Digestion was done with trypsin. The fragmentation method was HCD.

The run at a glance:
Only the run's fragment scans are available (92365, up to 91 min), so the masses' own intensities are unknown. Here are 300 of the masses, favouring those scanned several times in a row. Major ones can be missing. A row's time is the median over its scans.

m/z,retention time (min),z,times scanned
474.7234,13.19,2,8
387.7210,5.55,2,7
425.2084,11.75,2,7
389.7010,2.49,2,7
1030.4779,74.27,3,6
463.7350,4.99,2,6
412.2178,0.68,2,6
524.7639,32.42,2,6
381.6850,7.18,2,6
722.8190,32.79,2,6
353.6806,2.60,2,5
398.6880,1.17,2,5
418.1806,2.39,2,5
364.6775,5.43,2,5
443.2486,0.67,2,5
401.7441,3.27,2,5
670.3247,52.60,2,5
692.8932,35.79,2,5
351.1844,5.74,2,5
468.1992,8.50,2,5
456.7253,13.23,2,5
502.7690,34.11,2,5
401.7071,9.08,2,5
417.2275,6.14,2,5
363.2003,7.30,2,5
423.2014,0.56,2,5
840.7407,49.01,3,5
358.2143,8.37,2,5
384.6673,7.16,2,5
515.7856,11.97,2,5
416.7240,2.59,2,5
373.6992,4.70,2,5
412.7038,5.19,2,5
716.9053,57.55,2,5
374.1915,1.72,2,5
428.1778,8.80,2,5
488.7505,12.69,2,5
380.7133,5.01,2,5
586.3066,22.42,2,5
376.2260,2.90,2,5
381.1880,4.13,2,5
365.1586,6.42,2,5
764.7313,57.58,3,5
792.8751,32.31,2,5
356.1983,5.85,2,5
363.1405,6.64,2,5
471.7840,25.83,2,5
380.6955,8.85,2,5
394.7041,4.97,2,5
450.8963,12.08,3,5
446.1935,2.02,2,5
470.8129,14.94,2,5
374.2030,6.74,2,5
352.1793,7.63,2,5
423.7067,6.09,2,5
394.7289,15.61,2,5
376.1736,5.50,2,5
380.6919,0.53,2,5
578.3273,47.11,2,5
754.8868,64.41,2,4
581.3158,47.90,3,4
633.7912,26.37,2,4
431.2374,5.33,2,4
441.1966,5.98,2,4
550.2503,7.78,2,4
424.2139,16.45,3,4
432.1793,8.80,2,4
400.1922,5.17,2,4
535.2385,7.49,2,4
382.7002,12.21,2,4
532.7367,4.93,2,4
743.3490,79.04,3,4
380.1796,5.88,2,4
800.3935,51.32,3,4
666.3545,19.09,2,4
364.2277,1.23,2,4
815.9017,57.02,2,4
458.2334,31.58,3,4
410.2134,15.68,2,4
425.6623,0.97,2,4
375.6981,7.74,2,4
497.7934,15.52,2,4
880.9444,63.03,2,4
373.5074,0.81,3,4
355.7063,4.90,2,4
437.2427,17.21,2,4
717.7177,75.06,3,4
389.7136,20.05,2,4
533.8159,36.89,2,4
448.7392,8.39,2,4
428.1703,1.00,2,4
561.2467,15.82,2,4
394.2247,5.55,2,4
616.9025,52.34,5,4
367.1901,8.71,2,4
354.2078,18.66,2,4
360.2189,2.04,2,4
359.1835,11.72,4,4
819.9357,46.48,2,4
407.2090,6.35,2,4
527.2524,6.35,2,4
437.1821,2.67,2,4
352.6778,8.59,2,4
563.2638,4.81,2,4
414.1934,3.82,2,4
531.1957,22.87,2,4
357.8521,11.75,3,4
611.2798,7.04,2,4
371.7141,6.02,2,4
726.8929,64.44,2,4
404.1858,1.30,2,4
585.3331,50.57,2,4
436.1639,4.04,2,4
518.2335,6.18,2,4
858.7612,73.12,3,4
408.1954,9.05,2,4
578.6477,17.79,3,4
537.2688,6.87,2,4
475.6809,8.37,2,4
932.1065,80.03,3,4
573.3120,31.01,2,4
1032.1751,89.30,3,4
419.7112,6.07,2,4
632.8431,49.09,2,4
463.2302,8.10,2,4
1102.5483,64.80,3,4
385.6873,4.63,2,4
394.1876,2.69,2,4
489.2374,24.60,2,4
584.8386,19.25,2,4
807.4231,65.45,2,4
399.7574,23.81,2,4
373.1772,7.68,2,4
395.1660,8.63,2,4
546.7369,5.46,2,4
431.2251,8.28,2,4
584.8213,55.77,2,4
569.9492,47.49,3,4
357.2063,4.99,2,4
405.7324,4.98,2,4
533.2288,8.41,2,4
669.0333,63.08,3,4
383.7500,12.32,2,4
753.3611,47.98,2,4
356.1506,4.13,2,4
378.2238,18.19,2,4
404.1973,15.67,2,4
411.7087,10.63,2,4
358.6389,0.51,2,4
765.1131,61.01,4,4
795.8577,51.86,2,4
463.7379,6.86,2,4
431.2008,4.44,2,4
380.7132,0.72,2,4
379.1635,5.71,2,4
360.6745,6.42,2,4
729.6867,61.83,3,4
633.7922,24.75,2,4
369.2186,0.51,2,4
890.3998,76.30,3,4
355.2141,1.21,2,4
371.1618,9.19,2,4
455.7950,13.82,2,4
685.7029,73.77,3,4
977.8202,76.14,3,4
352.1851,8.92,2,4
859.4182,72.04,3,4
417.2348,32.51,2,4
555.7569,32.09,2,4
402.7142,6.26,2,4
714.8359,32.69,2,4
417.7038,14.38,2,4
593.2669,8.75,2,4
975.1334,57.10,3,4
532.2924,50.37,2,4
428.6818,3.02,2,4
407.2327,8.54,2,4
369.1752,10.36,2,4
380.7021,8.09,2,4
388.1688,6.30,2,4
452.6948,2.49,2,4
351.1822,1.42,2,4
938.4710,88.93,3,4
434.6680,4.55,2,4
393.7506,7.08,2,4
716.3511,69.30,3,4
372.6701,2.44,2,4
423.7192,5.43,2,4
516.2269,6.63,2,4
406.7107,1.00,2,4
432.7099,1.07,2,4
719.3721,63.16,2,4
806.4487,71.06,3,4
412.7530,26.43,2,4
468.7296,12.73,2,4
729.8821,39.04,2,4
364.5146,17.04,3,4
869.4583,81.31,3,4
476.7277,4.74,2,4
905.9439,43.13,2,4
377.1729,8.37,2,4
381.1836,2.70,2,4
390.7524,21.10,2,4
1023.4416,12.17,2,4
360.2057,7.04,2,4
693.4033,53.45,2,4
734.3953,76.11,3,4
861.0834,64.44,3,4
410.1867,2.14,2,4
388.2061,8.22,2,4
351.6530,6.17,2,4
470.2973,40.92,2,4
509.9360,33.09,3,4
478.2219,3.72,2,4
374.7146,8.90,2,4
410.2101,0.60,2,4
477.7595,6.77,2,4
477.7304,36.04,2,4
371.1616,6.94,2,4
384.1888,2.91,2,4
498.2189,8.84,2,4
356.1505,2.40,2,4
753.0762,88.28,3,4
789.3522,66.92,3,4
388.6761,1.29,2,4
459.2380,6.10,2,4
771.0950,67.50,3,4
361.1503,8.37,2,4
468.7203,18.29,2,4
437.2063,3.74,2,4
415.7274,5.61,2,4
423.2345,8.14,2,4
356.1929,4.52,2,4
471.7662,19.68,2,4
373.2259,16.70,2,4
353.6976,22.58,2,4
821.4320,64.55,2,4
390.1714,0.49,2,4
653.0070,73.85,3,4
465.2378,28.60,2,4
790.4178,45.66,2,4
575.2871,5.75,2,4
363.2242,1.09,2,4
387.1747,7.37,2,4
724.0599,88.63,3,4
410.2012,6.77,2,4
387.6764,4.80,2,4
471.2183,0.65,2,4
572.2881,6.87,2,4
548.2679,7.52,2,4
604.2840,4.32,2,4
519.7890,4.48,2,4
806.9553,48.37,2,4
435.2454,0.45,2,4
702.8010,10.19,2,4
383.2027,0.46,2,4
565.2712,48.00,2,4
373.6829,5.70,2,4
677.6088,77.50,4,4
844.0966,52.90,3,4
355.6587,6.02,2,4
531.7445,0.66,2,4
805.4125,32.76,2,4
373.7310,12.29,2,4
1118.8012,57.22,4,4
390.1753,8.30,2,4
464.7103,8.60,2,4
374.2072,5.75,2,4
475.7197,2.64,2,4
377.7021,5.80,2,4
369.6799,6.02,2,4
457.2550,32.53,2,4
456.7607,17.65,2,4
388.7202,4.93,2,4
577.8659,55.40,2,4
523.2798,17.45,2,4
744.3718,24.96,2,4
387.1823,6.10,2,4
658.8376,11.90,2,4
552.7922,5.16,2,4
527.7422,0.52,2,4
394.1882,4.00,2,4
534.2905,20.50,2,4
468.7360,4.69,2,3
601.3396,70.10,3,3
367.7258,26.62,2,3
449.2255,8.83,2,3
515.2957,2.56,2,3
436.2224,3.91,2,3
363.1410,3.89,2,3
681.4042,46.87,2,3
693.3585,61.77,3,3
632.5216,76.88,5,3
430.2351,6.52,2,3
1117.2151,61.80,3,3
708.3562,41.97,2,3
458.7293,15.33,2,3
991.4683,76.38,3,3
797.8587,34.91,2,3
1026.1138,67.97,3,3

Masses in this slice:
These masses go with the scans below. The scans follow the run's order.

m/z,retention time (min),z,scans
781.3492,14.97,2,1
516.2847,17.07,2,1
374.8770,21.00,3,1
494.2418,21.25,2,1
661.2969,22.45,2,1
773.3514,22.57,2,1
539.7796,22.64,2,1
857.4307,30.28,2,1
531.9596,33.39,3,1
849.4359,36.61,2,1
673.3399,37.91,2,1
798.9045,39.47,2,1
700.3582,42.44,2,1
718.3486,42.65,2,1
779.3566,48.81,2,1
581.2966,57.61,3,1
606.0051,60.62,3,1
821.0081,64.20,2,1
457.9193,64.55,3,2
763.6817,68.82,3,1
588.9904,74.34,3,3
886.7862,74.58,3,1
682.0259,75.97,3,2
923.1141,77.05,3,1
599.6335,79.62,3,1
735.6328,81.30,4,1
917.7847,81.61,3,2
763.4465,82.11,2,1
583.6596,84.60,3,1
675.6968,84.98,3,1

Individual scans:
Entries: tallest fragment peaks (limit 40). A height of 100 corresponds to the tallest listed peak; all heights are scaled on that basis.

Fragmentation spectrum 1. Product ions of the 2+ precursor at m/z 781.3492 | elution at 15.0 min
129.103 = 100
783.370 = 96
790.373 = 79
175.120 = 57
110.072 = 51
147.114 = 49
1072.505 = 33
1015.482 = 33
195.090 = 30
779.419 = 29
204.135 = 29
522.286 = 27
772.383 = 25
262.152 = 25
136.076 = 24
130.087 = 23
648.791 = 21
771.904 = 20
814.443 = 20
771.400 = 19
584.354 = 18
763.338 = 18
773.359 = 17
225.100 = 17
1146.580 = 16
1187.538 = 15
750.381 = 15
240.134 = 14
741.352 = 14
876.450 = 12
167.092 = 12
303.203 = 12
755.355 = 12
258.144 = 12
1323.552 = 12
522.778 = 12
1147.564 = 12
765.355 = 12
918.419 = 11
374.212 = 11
Top candidate: VGM[Oxidation]ADGPGAPASGTDSR
Chance of being right: 0.90
Peak assignments:
a2	129.103
y1	175.120
b3-64	240.134
y2	262.152
y8	790.373
y11	1015.482
y12	1072.505
y13	1187.538

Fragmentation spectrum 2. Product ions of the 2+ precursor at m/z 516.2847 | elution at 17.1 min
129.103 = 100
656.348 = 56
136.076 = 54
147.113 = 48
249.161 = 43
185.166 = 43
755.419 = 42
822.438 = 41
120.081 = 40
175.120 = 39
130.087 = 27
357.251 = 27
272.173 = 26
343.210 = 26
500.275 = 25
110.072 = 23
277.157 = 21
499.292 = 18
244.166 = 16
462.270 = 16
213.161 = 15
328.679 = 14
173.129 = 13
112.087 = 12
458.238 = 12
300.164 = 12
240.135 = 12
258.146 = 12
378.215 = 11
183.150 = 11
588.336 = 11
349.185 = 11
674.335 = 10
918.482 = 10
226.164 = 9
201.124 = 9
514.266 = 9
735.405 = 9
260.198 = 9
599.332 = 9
Top candidate: LYVGHLSSR
Chance of being right: 0.99
Peak assignments:
Imm-H	110.072
Imm-R-17	112.087
Imm-Y	136.076
y1	175.120
a2	249.161
b2	277.157
y5^2	300.164
y6^2	328.679
y3	349.185
y7^2	378.215
y4	462.270
y5	599.332
y6	656.348
y7	755.419
y8	918.482

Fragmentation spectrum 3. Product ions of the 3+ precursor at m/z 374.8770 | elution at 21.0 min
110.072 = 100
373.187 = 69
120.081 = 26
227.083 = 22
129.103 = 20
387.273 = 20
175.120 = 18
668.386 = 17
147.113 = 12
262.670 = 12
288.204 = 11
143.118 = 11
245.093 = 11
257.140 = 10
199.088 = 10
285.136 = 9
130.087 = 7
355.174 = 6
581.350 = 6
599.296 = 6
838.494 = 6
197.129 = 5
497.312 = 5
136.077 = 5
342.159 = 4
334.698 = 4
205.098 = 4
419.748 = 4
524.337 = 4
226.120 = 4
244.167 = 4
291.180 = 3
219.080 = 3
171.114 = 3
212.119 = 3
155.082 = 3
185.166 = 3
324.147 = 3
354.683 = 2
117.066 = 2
Top candidate: HFGLSGHVLR
Chance of being right: 0.99
Peak assignments:
Imm-H	110.072
Imm-F	120.081
int. GL-28	143.118
int. GL	171.114
y1	175.120
int. FG	205.098
a2	257.140
y4^2	262.670
b2	285.136
y2	288.204
y5^2	291.180
b3-18	324.147
y6^2	334.698
b3	342.159
y3	387.273
y8^2	419.748
y4	524.337
y5	581.350
b6	599.296
y6	668.386
y8	838.494

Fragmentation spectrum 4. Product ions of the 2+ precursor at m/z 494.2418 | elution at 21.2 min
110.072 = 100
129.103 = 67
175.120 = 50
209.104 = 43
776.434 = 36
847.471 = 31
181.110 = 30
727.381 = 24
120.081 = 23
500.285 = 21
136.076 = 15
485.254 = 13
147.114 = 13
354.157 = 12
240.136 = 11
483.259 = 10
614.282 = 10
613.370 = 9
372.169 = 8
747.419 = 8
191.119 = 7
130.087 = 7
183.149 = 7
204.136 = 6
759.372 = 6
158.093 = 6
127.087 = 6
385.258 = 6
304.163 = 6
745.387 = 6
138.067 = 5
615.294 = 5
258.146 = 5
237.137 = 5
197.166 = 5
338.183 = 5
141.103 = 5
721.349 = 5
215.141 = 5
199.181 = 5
Top candidate: unidentified
A peptide near this m/z would explain some peaks: HAYIPIDR/2 at m/z 492.77, with y1 175.120, b2 209.104, b3 372.169, b4 485.254, y4 500.285, y5 613.370, y6 776.434, y7 847.471

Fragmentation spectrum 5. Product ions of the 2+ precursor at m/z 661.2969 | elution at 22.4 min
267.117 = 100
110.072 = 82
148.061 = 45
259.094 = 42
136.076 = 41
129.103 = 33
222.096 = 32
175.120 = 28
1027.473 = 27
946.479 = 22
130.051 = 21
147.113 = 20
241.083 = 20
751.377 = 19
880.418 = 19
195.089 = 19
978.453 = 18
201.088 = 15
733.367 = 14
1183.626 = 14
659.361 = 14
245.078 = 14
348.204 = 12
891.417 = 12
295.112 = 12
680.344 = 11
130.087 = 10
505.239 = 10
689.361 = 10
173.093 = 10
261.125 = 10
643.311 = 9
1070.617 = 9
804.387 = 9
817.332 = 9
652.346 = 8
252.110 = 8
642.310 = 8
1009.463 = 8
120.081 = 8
Top candidate: EDVSSDALSNER
Chance of being right: 0.90
Peak assignments:
y1	175.120
b2	245.078
y4	505.239
y6	689.361
y7	804.387
y8	891.417
y9	978.453

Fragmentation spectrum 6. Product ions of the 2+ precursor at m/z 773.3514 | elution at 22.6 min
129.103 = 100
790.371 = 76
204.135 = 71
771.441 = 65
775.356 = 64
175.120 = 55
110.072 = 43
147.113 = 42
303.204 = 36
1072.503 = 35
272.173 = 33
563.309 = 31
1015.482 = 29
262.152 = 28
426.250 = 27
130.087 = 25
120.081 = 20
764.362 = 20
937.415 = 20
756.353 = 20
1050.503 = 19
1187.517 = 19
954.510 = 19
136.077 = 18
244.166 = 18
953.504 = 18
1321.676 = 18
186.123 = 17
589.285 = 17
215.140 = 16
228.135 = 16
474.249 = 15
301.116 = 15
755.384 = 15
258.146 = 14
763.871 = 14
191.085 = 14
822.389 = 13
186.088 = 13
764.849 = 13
Compared with scan 1, this peptide measures about 16.00 Da lighter. The peaks in common include that scan's y1, y2, y8, y11 and y12.
Top candidate: VGMADGPGAPASGTDSR
Chance of being right: 0.90
Peak assignments:
a2	129.103
y1	175.120
y2	262.152
y8	790.371
y11	1015.482
y12	1072.503

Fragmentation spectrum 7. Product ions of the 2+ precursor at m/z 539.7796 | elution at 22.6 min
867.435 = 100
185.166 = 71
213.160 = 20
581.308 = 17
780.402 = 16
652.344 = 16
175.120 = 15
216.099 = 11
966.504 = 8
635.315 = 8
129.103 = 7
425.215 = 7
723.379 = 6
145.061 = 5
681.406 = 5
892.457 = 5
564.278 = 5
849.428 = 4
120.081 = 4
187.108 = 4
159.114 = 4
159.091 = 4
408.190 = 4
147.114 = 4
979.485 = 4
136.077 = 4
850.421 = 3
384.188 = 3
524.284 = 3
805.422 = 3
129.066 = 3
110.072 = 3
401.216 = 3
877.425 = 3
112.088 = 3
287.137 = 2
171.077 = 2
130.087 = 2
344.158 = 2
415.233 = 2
Top candidate: VSSGLAYPER
Chance of being right: 0.90
Peak assignments:
Imm-R-17	112.088
Imm-Y	136.077
a2	159.114
y1	175.120
b2	187.108
y2-17	287.137
y3-17	384.188
y3	401.216
y4	564.278
y5	635.315
y7	805.422
y8	892.457
y9	979.485
Probable co-eluting peptide: LVSGAAGVSYR/2 at m/z 540.30, with b2 213.160, y3 425.215, y4 524.284, y5 581.308, y6 652.344, y7 723.379, y8 780.402, y9 867.435, y10 966.504

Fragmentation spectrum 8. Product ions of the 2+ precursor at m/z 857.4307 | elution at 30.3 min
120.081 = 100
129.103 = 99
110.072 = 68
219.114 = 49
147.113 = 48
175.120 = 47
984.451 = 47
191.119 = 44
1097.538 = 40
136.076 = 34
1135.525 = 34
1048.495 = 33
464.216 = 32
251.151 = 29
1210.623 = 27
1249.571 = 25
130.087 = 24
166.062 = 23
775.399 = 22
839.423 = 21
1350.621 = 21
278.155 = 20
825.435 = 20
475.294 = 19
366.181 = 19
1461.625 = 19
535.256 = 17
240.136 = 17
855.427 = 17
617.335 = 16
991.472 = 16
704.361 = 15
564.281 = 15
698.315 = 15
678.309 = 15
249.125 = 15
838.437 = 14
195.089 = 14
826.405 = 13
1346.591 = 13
Top candidate: KEM[Oxidation]VILGTQYAGEMK
Chance of being right: 0.99
Peak assignments:
y1-18	129.103
y1-17	130.087
Imm-Y	136.076
y1	147.113
b2-18	240.136
y2	278.155
y4	464.216
y5	535.256
b5	617.335
y6	698.315
parent-64^2	825.435
y9	984.451
y10	1097.538
y11	1210.623
Probable co-eluting peptide: AFFTNSGSEANDTQVK/2 at m/z 858.40, with b2 219.114, b3 366.181, y6 704.361, y7 775.399, y9 991.472, y10 1048.495, y11 1135.525, y12 1249.571, y13 1350.621

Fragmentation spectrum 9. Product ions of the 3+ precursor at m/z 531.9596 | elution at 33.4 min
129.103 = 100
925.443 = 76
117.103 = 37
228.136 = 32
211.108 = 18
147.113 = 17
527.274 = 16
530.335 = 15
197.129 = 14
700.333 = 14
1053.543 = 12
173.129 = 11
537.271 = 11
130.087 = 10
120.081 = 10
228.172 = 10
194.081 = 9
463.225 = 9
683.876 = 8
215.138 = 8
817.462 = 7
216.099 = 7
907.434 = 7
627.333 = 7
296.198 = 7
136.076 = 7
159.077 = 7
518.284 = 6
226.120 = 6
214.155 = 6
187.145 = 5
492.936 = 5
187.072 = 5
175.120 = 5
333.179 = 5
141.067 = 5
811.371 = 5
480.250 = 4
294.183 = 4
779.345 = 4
Top candidate: VQLTVKPQYGFGEK
Chance of being right: 0.99
Peak assignments:
Imm-F	120.081
y1-18	129.103
y1-17	130.087
Imm-Y	136.076
y1	147.113
int. GE-28	159.077
int. GE	187.072
int. LT-28	187.145
int. LT-18	197.129
b2-17	211.108
int. LT	215.138
int. PQ	226.120
b2	228.136
int. VK	228.172
y3	333.179
y8^2	463.225
y4	480.250
y9^2	527.274
y5	537.271
y11^2	627.333
y12^2	683.876
y6	700.333
y7-17	811.371
y8-18	907.434
y8	925.443
y9	1053.543

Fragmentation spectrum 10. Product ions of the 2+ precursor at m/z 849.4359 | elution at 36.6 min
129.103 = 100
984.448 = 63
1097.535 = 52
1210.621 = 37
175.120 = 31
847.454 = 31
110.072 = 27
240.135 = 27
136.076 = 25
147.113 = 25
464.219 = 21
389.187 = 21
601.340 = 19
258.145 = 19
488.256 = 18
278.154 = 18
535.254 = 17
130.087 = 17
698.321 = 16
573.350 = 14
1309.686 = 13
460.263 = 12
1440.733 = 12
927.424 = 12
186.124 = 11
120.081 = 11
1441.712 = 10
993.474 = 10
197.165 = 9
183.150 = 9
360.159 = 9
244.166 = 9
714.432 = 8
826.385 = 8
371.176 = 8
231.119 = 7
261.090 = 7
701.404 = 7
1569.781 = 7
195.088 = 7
Relative to scan 8, the neutral mass is about 15.99 Da lighter. The peaks in common include that scan's y1, y2, y4, y5, y6, y9, y10 and y11. Moved by the same mass: that scan's b5 to 601.340.
Top candidate: KEMVILGTQYAGEMK
Chance of being right: 0.99
Peak assignments:
y1-18	129.103
y1-17	130.087
Imm-Y	136.076
y1	147.113
int. MV	231.119
b2-18	240.135
b2	258.145
int. EM	261.090
y2	278.154
int. EMV	360.159
b3-18	371.176
b3	389.187
a4	460.263
y4	464.219
b4	488.256
y5	535.254
a5	573.350
b5	601.340
y6	698.321
b6	714.432
y7	826.385
y8	927.424
y9	984.448
y10	1097.535
y11	1210.621
y12	1309.686
y13	1440.733
y14	1569.781

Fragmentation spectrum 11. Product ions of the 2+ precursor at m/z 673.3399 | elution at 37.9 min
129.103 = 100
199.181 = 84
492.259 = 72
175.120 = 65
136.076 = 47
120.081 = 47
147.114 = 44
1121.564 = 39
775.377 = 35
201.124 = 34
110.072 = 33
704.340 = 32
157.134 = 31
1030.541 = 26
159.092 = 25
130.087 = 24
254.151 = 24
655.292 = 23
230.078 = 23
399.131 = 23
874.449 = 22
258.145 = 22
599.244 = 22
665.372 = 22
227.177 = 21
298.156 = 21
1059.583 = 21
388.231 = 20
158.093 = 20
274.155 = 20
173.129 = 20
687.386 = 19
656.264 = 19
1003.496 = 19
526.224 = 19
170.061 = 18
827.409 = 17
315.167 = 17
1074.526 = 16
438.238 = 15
Top candidate: ASIAEVAPDPYGR
Chance of being right: 0.99
Peak assignments:
Imm-Y	136.076
y1-17	158.093
y1	175.120
b3-18	254.151
y4	492.259
y6	704.340
y7	775.377
y8	874.449
y9	1003.496
y10	1074.526

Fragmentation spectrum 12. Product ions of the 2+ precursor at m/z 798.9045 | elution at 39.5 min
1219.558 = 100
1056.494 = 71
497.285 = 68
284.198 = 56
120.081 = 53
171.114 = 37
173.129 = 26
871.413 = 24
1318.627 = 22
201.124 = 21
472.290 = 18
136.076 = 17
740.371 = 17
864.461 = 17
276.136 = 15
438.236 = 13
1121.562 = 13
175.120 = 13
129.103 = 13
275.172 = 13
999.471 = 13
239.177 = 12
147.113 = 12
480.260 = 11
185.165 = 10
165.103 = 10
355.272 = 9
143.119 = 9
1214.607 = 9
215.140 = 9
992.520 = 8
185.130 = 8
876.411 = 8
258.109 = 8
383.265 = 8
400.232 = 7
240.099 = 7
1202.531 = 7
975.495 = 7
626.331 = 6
Top candidate: SLFQEQGQQLYGAK
Chance of being right: 0.99
Peak assignments:
Imm-F	120.081
y1-18	129.103
Imm-Y	136.076
y1	147.113
a2	173.129
b2	201.124
y3	275.172
y4	438.236
y8	864.461
y9-17	975.495
y9	992.520
y10	1121.562

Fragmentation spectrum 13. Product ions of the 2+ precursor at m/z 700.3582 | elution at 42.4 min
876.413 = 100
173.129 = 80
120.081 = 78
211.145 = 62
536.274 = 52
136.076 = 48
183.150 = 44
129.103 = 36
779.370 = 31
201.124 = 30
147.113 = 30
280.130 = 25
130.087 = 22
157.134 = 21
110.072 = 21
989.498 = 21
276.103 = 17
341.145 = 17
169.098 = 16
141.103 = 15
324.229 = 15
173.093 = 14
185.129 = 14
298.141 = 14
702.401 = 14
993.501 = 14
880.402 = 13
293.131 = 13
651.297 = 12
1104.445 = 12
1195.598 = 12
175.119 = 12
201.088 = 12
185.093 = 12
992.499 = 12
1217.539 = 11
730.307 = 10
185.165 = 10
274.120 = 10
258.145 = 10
Top candidate: EAPLLPQDPYEK
Chance of being right: 0.99
Peak assignments:
y1-18	129.103
y1-17	130.087
Imm-Y	136.076
y1	147.113
a2	173.093
b2	201.088
y2-18	258.145
b3-18	280.130
b3	298.141
int. PLL	324.229
int. PQD	341.145
y4	536.274
y5	651.297
int. PQDPYE	730.307
y7	876.413
y8	989.498

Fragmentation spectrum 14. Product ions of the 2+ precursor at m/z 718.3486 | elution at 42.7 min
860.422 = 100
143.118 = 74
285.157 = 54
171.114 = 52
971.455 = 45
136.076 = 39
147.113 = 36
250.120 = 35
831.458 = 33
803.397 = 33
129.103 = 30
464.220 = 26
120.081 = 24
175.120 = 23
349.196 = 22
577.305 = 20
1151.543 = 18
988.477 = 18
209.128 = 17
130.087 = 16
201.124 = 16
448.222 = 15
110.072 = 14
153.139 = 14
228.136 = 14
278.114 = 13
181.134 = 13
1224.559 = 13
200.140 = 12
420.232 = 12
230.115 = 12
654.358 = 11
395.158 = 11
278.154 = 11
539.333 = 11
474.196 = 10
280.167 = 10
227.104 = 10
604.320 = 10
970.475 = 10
Top candidate: GLNYQGPELDAMK
Chance of being right: 0.99
Peak assignments:
y1-18	129.103
y1-17	130.087
Imm-Y	136.076
a2	143.118
y1	147.113
b2	171.114
int. LN-28	200.140
int. PE	227.104
int. LN	228.136
int. NY-28	250.120
int. NY	278.114
y2	278.154
b3	285.157
y3	349.196
b4	448.222
y4	464.220
y5	577.305
y7	803.397
y8	860.422
y9-18	970.475
y9-17	971.455
y9	988.477
y10	1151.543

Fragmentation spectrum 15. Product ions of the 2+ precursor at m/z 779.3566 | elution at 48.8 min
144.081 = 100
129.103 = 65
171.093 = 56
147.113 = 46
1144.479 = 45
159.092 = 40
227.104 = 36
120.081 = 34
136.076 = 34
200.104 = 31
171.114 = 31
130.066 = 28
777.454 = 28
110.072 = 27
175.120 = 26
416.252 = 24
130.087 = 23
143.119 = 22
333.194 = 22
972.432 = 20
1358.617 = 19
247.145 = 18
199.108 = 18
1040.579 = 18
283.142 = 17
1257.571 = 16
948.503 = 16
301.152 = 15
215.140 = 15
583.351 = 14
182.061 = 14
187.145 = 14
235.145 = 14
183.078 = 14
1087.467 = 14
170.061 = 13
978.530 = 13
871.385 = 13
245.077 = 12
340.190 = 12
Top candidate: AQTLGDTSAMEFMR
Chance of being right: 0.99
Peak assignments:
Imm-F	120.081
y1	175.120
b2-17	183.078
b2	200.104
b3-18	283.142
b3	301.152
y7	871.385
y8	972.432
y9	1087.467
y10	1144.479
y11	1257.571
y12	1358.617

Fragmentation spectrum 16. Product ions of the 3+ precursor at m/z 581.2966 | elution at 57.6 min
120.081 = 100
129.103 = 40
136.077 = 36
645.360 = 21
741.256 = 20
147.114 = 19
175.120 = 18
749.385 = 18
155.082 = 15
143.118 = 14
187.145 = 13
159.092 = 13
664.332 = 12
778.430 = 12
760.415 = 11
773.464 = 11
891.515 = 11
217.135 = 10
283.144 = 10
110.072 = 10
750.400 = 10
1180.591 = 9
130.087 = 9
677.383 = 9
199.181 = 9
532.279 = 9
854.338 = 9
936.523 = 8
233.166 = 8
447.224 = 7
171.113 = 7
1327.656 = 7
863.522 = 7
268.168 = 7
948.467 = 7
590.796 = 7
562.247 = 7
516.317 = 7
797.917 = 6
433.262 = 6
Top candidate: FPGLFDEYKEELVR
Chance of being right: 0.75
Peak assignments:
Imm-F	120.081
Imm-Y	136.077
int. GL-28	143.118
int. PG	155.082
int. GL	171.113
y1	175.120
a2	217.135
int. PGL	268.168
y4	516.317
y13^3	532.279
y9^2	590.796
y5	645.360
y10^2	664.332
y12^2	749.385
y6	773.464
y13^2	797.917
y7	936.523
y9	1180.591
y10	1327.656

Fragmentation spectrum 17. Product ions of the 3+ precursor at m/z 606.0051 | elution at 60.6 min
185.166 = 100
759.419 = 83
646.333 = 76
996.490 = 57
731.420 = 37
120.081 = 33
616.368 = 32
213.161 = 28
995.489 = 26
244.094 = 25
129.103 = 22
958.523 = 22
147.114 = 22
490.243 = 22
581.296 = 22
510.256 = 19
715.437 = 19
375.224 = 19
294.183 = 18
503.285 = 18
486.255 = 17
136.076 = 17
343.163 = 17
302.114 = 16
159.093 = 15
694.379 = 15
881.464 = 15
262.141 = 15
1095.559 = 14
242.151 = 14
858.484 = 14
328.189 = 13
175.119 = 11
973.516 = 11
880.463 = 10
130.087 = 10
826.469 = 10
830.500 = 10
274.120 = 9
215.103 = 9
Top candidate: RFADVGLVDQVIQLDK
Chance of being right: 0.99
Peak assignments:
Imm-F	120.081
y1-18	129.103
y1-17	130.087
y1	147.114
int. LV-28	185.166
int. LV	213.161
int. DV	215.103
int. IQ	242.151
int. DQ	244.094
y2	262.141
int. LVD	328.189
int. VDQ	343.163
y3	375.224
y4-17	486.255
b4	490.243
y4	503.285
y5	616.368
b6	646.333
y6	715.437
a7	731.420
b7	759.419
y7-17	826.469
b8	858.484
y8	958.523
b9	973.516

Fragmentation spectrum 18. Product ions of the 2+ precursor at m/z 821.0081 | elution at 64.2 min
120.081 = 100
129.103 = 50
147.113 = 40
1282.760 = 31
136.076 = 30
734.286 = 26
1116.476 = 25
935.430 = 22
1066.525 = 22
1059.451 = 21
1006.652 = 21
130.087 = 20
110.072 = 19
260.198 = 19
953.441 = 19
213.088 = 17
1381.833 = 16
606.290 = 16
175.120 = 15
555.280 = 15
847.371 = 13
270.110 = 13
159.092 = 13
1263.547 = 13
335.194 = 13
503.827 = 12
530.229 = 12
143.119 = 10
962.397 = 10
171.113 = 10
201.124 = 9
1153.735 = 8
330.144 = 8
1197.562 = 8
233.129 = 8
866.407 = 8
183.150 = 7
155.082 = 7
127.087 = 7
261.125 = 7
Top candidate: VALVRPVSIAFEVIK
Chance of being right: 0.90
Peak assignments:
Imm-F	120.081
y1-18	129.103
y1-17	130.087
a2	143.119
y1	147.113
b2	171.113
y2	260.198
b10^2	503.827
b10	1006.652
b12	1282.760
b13	1381.833

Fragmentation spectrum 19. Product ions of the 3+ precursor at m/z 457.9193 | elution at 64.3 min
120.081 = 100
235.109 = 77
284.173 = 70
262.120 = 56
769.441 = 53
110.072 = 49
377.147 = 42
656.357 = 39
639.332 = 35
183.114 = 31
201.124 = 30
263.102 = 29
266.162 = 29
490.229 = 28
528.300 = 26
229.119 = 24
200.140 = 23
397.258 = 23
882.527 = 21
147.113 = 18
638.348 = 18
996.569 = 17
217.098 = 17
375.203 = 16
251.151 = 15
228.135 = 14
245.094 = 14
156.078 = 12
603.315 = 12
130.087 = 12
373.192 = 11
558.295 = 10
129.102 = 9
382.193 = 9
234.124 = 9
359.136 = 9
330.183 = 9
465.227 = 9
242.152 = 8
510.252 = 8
Top candidate: LDFNLLQMLHK
Chance of being right: 0.99
Peak assignments:
Imm-H	110.072
Imm-F	120.081
y1-18	129.102
y1-17	130.087
y1	147.113
int. NL-28	200.140
a2	201.124
int. NL	228.135
b2	229.119
int. FN-28	234.124
int. DF-28	235.109
int. LQ	242.152
int. LH	251.151
int. FN	262.120
int. DF	263.102
y2-18	266.162
y2	284.173
int. LQM	373.192
int. FNL	375.203
int. DFN	377.147
int. MLH	382.193
y3	397.258
b4	490.229
int. QMLH	510.252
y4	528.300
b5	603.315
y5-17	639.332
y5	656.357
y6	769.441
y7	882.527
y8	996.569

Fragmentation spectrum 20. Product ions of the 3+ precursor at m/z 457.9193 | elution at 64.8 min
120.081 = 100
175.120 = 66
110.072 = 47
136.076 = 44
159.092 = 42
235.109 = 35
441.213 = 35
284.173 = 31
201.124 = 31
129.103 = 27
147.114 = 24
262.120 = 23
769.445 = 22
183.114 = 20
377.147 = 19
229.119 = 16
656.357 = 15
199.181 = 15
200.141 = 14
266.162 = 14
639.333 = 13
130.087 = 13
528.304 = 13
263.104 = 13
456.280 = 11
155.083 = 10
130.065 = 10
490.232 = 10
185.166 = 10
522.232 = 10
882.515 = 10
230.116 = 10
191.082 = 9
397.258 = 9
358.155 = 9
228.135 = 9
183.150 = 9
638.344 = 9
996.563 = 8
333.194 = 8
Same precursor as scan 19. The peaks in common include scan 19's b4, y1, y2, y3, y4, y5, y6 and y8.
Top candidate: LDFNLLQMLHK
Chance of being right: 0.99
Peak assignments:
Imm-H	110.072
Imm-F	120.081
y1-18	129.103
y1-17	130.087
y1	147.114
int. NL-28	200.141
a2	201.124
int. NL	228.135
b2	229.119
int. DF-28	235.109
int. FN	262.120
int. DF	263.104
y2-18	266.162
y2	284.173
int. DFN	377.147
y3	397.258
b4	490.232
y4	528.304
y5-17	639.333
y5	656.357
y6	769.445
y8	996.563

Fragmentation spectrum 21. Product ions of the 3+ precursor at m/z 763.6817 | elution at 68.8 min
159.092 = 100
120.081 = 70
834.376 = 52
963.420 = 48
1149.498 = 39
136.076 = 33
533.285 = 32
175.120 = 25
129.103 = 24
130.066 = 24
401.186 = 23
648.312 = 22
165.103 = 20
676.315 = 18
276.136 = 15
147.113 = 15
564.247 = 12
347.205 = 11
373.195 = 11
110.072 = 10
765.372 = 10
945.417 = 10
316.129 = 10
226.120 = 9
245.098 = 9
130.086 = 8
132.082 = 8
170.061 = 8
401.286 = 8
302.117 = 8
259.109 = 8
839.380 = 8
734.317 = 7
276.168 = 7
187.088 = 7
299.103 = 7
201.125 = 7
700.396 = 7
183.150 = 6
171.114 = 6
Top candidate: FQPM[Oxidation]GVYSTLWEADDWATR
Chance of being right: 0.99
Peak assignments:
Imm-F	120.081
Imm-Y	136.076
Imm-W	159.092
y3-18^2	165.103
y1	175.120
int. QP	226.120
int. PM[Oxidation]	245.098
b2-17	259.109
b2	276.136
y2	276.168
int. DW	302.117
int. WE	316.129
y3	347.205
int. PM[Oxidation]GV	401.186
y4	533.285
int. PM[Oxidation]GVY	564.247
y5	648.312
b6	676.315
y7	834.376
b7	839.380
y8-18	945.417
y8	963.420
y9	1149.498

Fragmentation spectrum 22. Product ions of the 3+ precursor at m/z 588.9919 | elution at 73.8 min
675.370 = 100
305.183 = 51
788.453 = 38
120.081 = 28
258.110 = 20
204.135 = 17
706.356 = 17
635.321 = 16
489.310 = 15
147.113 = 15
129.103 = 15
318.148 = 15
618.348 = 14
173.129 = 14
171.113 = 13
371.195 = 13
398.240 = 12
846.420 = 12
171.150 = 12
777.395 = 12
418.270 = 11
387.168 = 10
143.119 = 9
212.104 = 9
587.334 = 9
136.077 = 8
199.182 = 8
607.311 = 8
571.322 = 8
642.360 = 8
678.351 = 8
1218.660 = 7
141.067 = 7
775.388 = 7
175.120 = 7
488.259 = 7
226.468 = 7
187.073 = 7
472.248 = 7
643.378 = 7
Top candidate: VAM[Oxidation]IGFAASLLGEAITGK
Chance of being right: 0.70
Alternative assignments: VAM[Oxidation]IGFAASILGEAITGK 0.30
Leucine and isoleucine cannot be told apart here.
Peak assignments (best match):
Imm-F	120.081
y1-18	129.103
a2	143.119
y1	147.113
b2	171.113
int. GE	187.073
y2	204.135
int. GEA	258.110
y3	305.183
b3	318.148
int. LGEA	371.195
y4	418.270
b5	488.259
y5	489.310
b6-64	571.322
y6	618.348
b6	635.321
b7-64	642.360
y7	675.370
b7	706.356
b8	777.395
y8	788.453
b9-18	846.420

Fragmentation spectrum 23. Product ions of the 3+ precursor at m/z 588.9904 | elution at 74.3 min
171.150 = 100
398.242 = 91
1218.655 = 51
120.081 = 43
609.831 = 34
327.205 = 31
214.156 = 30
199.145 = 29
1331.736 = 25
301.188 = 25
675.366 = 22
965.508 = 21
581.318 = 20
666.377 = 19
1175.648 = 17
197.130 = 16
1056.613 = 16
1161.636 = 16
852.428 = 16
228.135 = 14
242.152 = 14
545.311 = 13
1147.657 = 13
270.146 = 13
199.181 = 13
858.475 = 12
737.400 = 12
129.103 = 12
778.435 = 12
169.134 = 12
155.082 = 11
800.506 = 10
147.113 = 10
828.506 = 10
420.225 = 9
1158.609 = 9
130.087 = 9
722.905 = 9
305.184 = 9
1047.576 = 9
Top candidate: VAM[Oxidation]IGFAASLLGEAITGK
Chance of being right: 0.40
Alternative assignments: VAM[Oxidation]IGFAASILGEAITGK 0.15
Leucine and isoleucine cannot be told apart here.
Peak assignments (best match):
Imm-F	120.081
y1-18	129.103
y1-17	130.087
y1	147.113
y3	305.184
y7	675.366

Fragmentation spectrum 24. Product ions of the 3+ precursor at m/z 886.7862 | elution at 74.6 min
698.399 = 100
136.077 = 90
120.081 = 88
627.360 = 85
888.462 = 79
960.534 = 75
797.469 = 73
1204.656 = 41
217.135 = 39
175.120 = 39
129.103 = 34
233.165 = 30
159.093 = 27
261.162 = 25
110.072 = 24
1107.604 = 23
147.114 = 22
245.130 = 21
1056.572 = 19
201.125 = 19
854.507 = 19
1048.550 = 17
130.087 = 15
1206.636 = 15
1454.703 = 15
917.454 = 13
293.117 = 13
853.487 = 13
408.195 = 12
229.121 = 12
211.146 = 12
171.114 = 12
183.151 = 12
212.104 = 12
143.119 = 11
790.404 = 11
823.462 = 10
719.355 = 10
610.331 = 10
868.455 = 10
Top candidate: IFAGSFGGPTLYENPFYVAPNQIR
Chance of being right: 0.90
Peak assignments:
Imm-F	120.081
Imm-Y	136.077
int. VA-28	143.119
int. VA	171.114
y1	175.120
int. NP	212.104
int. PF-28	217.135
a2	233.165
int. PF	245.130
b2	261.162
int. YE	293.117
int. PFY	408.195
y5-17	610.331
y5	627.360
y6	698.399
b8-18	719.355
y7	797.469
b10-18	917.454
y8	960.534
b11	1048.550
y9	1107.604
y10	1204.656
b14	1454.703

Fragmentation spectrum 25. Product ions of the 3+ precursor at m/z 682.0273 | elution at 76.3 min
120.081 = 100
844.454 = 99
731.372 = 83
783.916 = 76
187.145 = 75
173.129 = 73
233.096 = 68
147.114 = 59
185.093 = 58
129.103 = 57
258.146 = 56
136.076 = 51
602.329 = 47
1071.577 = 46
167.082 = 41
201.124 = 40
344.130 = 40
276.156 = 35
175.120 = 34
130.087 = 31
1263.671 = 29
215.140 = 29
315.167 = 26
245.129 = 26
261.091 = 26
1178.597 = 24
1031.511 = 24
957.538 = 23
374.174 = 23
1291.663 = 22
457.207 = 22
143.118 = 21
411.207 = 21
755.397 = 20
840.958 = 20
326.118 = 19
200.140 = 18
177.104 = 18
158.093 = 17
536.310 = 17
Top candidate: SLNAPFETINILENEALR
Chance of being right: 0.90
Peak assignments:
Imm-F	120.081
y1-17	158.093
a2	173.129
y1	175.120
b2	201.124
b3	315.167
int. PFE	374.174
y5	602.329
y6	731.372
y7	844.454
y8	957.538
y9	1071.577

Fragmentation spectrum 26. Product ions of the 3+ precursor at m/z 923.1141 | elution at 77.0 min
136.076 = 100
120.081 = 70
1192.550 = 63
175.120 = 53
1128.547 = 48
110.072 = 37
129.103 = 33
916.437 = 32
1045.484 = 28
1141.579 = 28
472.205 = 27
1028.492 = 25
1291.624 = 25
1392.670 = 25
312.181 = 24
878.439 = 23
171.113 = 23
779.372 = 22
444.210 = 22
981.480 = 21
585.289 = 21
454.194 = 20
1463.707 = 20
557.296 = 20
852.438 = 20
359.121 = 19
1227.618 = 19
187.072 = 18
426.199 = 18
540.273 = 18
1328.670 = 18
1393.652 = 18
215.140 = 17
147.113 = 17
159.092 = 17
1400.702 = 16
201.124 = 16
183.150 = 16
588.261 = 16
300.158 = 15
Top candidate: IGEGDLLTGGDLYATVFENTLM[Oxidation]EHR
Chance of being right: 0.99
Peak assignments:
Imm-H	110.072
Imm-F	120.081
Imm-Y	136.076
b2	171.113
y1	175.120
int. GE	187.072
int. TV	201.124
int. LT	215.140
b3	300.158
y2	312.181
int. GEGD	359.121
a5	444.210
b5-18	454.194
b5	472.205
a6	557.296
b6	585.289
y4	588.261
y7-64	852.438
y7	916.437
y8-64	981.480
b11	1028.492
y8	1045.484
y9-64	1128.547
b12	1141.579
y9	1192.550
y10-64	1227.618
y10	1291.624
y11-64	1328.670
y11	1392.670
y12	1463.707

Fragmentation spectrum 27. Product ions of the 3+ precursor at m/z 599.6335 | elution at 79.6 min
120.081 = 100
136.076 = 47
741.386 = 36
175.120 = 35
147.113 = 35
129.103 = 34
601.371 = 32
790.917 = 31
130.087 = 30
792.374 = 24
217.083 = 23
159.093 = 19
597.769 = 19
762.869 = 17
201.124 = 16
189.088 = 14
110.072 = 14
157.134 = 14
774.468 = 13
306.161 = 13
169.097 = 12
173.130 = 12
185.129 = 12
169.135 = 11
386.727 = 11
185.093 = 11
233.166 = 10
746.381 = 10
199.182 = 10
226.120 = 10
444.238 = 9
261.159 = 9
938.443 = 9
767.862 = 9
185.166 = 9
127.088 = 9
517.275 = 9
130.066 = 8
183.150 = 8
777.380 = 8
Top candidate: unidentified

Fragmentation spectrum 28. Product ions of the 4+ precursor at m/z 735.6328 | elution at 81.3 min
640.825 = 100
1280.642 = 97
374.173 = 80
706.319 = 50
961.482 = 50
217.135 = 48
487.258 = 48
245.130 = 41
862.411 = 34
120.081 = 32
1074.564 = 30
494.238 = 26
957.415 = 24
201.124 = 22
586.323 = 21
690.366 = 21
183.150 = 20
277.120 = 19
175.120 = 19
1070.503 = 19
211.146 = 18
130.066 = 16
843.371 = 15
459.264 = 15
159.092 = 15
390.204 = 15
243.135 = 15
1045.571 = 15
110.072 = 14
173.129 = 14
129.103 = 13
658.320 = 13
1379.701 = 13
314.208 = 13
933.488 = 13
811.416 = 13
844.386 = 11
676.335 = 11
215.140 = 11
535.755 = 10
Top candidate: FGVKDEWVLPFEIVPIINHPDFGDR
Chance of being right: 0.99
Peak assignments:
Imm-H	110.072
Imm-F	120.081
Imm-W	159.092
y1	175.120
int. LP-28	183.150
int. LP	211.146
int. EI-28	215.140
int. PF-28	217.135
int. EI	243.135
int. PF	245.130
int. FE	277.120
int. PFE	374.173
int. FEI	390.204
int. LPFE	487.258
y4	494.238
y9^2	535.755
int. PFEIV	586.323
y11^2	640.825
b6-18	658.320
b6	676.335
y12^2	690.366
y6	706.319
y14^2	811.416
y7	843.371
b7	862.411
y16^2	933.488
y8	957.415
b8	961.482
y9	1070.503
b9	1074.564
y11	1280.642
y12	1379.701

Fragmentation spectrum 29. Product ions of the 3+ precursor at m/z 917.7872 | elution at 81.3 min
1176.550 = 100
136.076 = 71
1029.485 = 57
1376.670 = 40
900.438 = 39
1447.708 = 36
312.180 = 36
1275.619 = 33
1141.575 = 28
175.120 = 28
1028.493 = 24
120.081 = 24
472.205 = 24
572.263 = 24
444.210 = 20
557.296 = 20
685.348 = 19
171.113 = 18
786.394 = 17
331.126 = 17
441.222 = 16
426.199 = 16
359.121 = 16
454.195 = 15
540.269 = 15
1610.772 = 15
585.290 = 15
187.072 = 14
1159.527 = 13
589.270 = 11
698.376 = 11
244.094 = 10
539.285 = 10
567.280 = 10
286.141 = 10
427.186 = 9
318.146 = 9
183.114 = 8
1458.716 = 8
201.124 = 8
Relative to scan 26, this peptide measures about 15.98 Da lighter. The peaks in common include that scan's b2, b5, b6, b11, b12, y1 and y2. Moved by the same mass: scan 26's y7 to 900.438, y8 to 1029.485, y9 to 1176.550, y10 to 1275.619, y11 to 1376.670.
Top candidate: IGEGDLLTGGDLYATVFENTLMEHR
Chance of being right: 0.90
Peak assignments:
Imm-F	120.081
Imm-Y	136.076
b2	171.113
y1	175.120
int. TV-18	183.114
int. GE	187.072
int. TV	201.124
int. EN	244.094
int. GDL	286.141
y2	312.180
int. TGGD	331.126
int. GEGD	359.121
y3	441.222
a5	444.210
b5-18	454.195
b5	472.205
a6	557.296
b6-18	567.280
y4	572.263
b6	585.290
y5	685.348
b7	698.376
y6	786.394
y7	900.438
b11	1028.493
y8	1029.485
b12	1141.575
y9-17	1159.527
y9	1176.550
y10	1275.619
y11	1376.670
y12	1447.708
b15-18	1458.716
y13	1610.772

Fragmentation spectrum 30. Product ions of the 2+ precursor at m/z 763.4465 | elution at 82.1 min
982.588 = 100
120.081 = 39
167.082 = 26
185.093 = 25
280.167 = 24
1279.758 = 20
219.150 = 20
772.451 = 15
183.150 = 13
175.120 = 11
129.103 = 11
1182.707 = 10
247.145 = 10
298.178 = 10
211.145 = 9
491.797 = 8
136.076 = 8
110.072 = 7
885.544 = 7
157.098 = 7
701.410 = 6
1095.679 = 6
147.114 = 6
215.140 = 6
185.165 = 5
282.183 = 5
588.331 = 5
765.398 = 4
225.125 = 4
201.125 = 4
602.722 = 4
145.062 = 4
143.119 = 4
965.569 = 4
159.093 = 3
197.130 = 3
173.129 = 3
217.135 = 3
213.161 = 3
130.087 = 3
Top candidate: VFPSLPIAINWLR
Chance of being right: 0.99
Peak assignments:
Imm-F	120.081
int. PS-28	157.098
Imm-W	159.093
int. PS-18	167.082
int. SL-28	173.129
y1	175.120
int. LP-28	183.150
int. PS	185.093
int. SL	201.125
int. LP	211.145
a2	219.150
b2	247.145
int. PSL-18	280.167
int. PIA	282.183
int. PSL	298.178
y8^2	491.797
y4	588.331
y5	701.410
y6	772.451
y7	885.544
y8-17	965.569
y8	982.588
y9	1095.679
y10	1182.707
y11	1279.758

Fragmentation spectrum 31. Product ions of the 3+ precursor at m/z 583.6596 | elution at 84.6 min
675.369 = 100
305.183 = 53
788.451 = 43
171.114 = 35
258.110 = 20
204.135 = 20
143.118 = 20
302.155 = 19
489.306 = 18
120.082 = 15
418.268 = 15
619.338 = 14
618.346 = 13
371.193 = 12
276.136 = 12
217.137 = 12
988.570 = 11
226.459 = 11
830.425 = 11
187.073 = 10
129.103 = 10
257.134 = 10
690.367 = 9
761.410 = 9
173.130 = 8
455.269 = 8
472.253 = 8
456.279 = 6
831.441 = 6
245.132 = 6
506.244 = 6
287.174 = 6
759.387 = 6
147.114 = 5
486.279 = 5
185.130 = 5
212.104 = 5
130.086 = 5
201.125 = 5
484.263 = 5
Top candidate: VAMIGFAASLLGEAITGK
Chance of being right: 0.70
Alternative assignments: VAMIGFAASILGEAITGK 0.30
Leucine and isoleucine cannot be told apart here.
Peak assignments (best match):
Imm-F	120.082
y1-18	129.103
y1-17	130.086
a2	143.118
y1	147.114
b2	171.114
int. AI	185.130
int. GE	187.073
y4-17^2	201.125
y2	204.135
int. MI-28	217.137
int. MI	245.132
int. GEA	258.110
int. GFA	276.136
y3-18	287.174
b3	302.155
y3	305.183
int. LGEA	371.193
y4	418.268
y10-17^2	486.279
y5	489.306
y6	618.346
b6	619.338
y7	675.369
b7	690.367
b8	761.410
y8	788.451
b9-18	830.425
y10	988.570

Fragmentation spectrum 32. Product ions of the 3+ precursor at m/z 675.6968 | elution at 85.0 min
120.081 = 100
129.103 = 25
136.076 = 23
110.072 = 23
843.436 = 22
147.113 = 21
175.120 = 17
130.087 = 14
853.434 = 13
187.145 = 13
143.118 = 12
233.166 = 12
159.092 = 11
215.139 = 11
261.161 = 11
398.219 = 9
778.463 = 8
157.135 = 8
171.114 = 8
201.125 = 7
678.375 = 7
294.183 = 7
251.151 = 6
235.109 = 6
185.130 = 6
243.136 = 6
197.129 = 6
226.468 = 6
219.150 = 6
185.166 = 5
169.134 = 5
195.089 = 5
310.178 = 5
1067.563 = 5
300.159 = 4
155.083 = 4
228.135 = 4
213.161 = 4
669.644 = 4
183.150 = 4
Top candidate: YGPVLESVITITEELAYK
Chance of being right: 0.60
Peak assignments:
y1-18	129.103
y1-17	130.087
Imm-Y	136.076
y1	147.113
y2	310.178
y7	853.434
y9	1067.563

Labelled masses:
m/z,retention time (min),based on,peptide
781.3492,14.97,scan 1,VGM[Oxidation]ADGPGAPASGTDSR
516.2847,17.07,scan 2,LYVGHLSSR
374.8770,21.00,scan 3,HFGLSGHVLR
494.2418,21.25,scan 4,not assigned
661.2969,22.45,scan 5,EDVSSDALSNER
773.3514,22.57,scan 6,VGMADGPGAPASGTDSR
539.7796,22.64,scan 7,VSSGLAYPER
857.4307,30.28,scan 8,KEM[Oxidation]VILGTQYAGEMK
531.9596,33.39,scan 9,VQLTVKPQYGFGEK
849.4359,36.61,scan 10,KEMVILGTQYAGEMK
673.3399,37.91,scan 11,ASIAEVAPDPYGR
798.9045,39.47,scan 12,SLFQEQGQQLYGAK
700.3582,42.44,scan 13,EAPLLPQDPYEK
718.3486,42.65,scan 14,GLNYQGPELDAMK
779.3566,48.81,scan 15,AQTLGDTSAMEFMR
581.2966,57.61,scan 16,FPGLFDEYKEELVR (uncertain)
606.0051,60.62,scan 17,RFADVGLVDQVIQLDK
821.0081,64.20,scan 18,VALVRPVSIAFEVIK
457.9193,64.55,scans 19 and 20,LDFNLLQMLHK
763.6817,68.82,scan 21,FQPM[Oxidation]GVYSTLWEADDWATR
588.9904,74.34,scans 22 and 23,VAM[Oxidation]IGFAASLLGEAITGK (I or L uncertain)
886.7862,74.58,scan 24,IFAGSFGGPTLYENPFYVAPNQIR
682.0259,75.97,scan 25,SLNAPFETINILENEALR
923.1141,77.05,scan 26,IGEGDLLTGGDLYATVFENTLM[Oxidation]EHR
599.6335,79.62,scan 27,not assigned
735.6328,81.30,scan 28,FGVKDEWVLPFEIVPIINHPDFGDR
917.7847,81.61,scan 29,IGEGDLLTGGDLYATVFENTLMEHR
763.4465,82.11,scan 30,VFPSLPIAINWLR
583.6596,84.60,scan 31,VAMIGFAASLLGEAITGK (I or L uncertain)
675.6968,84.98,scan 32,YGPVLESVITITEELAYK (uncertain)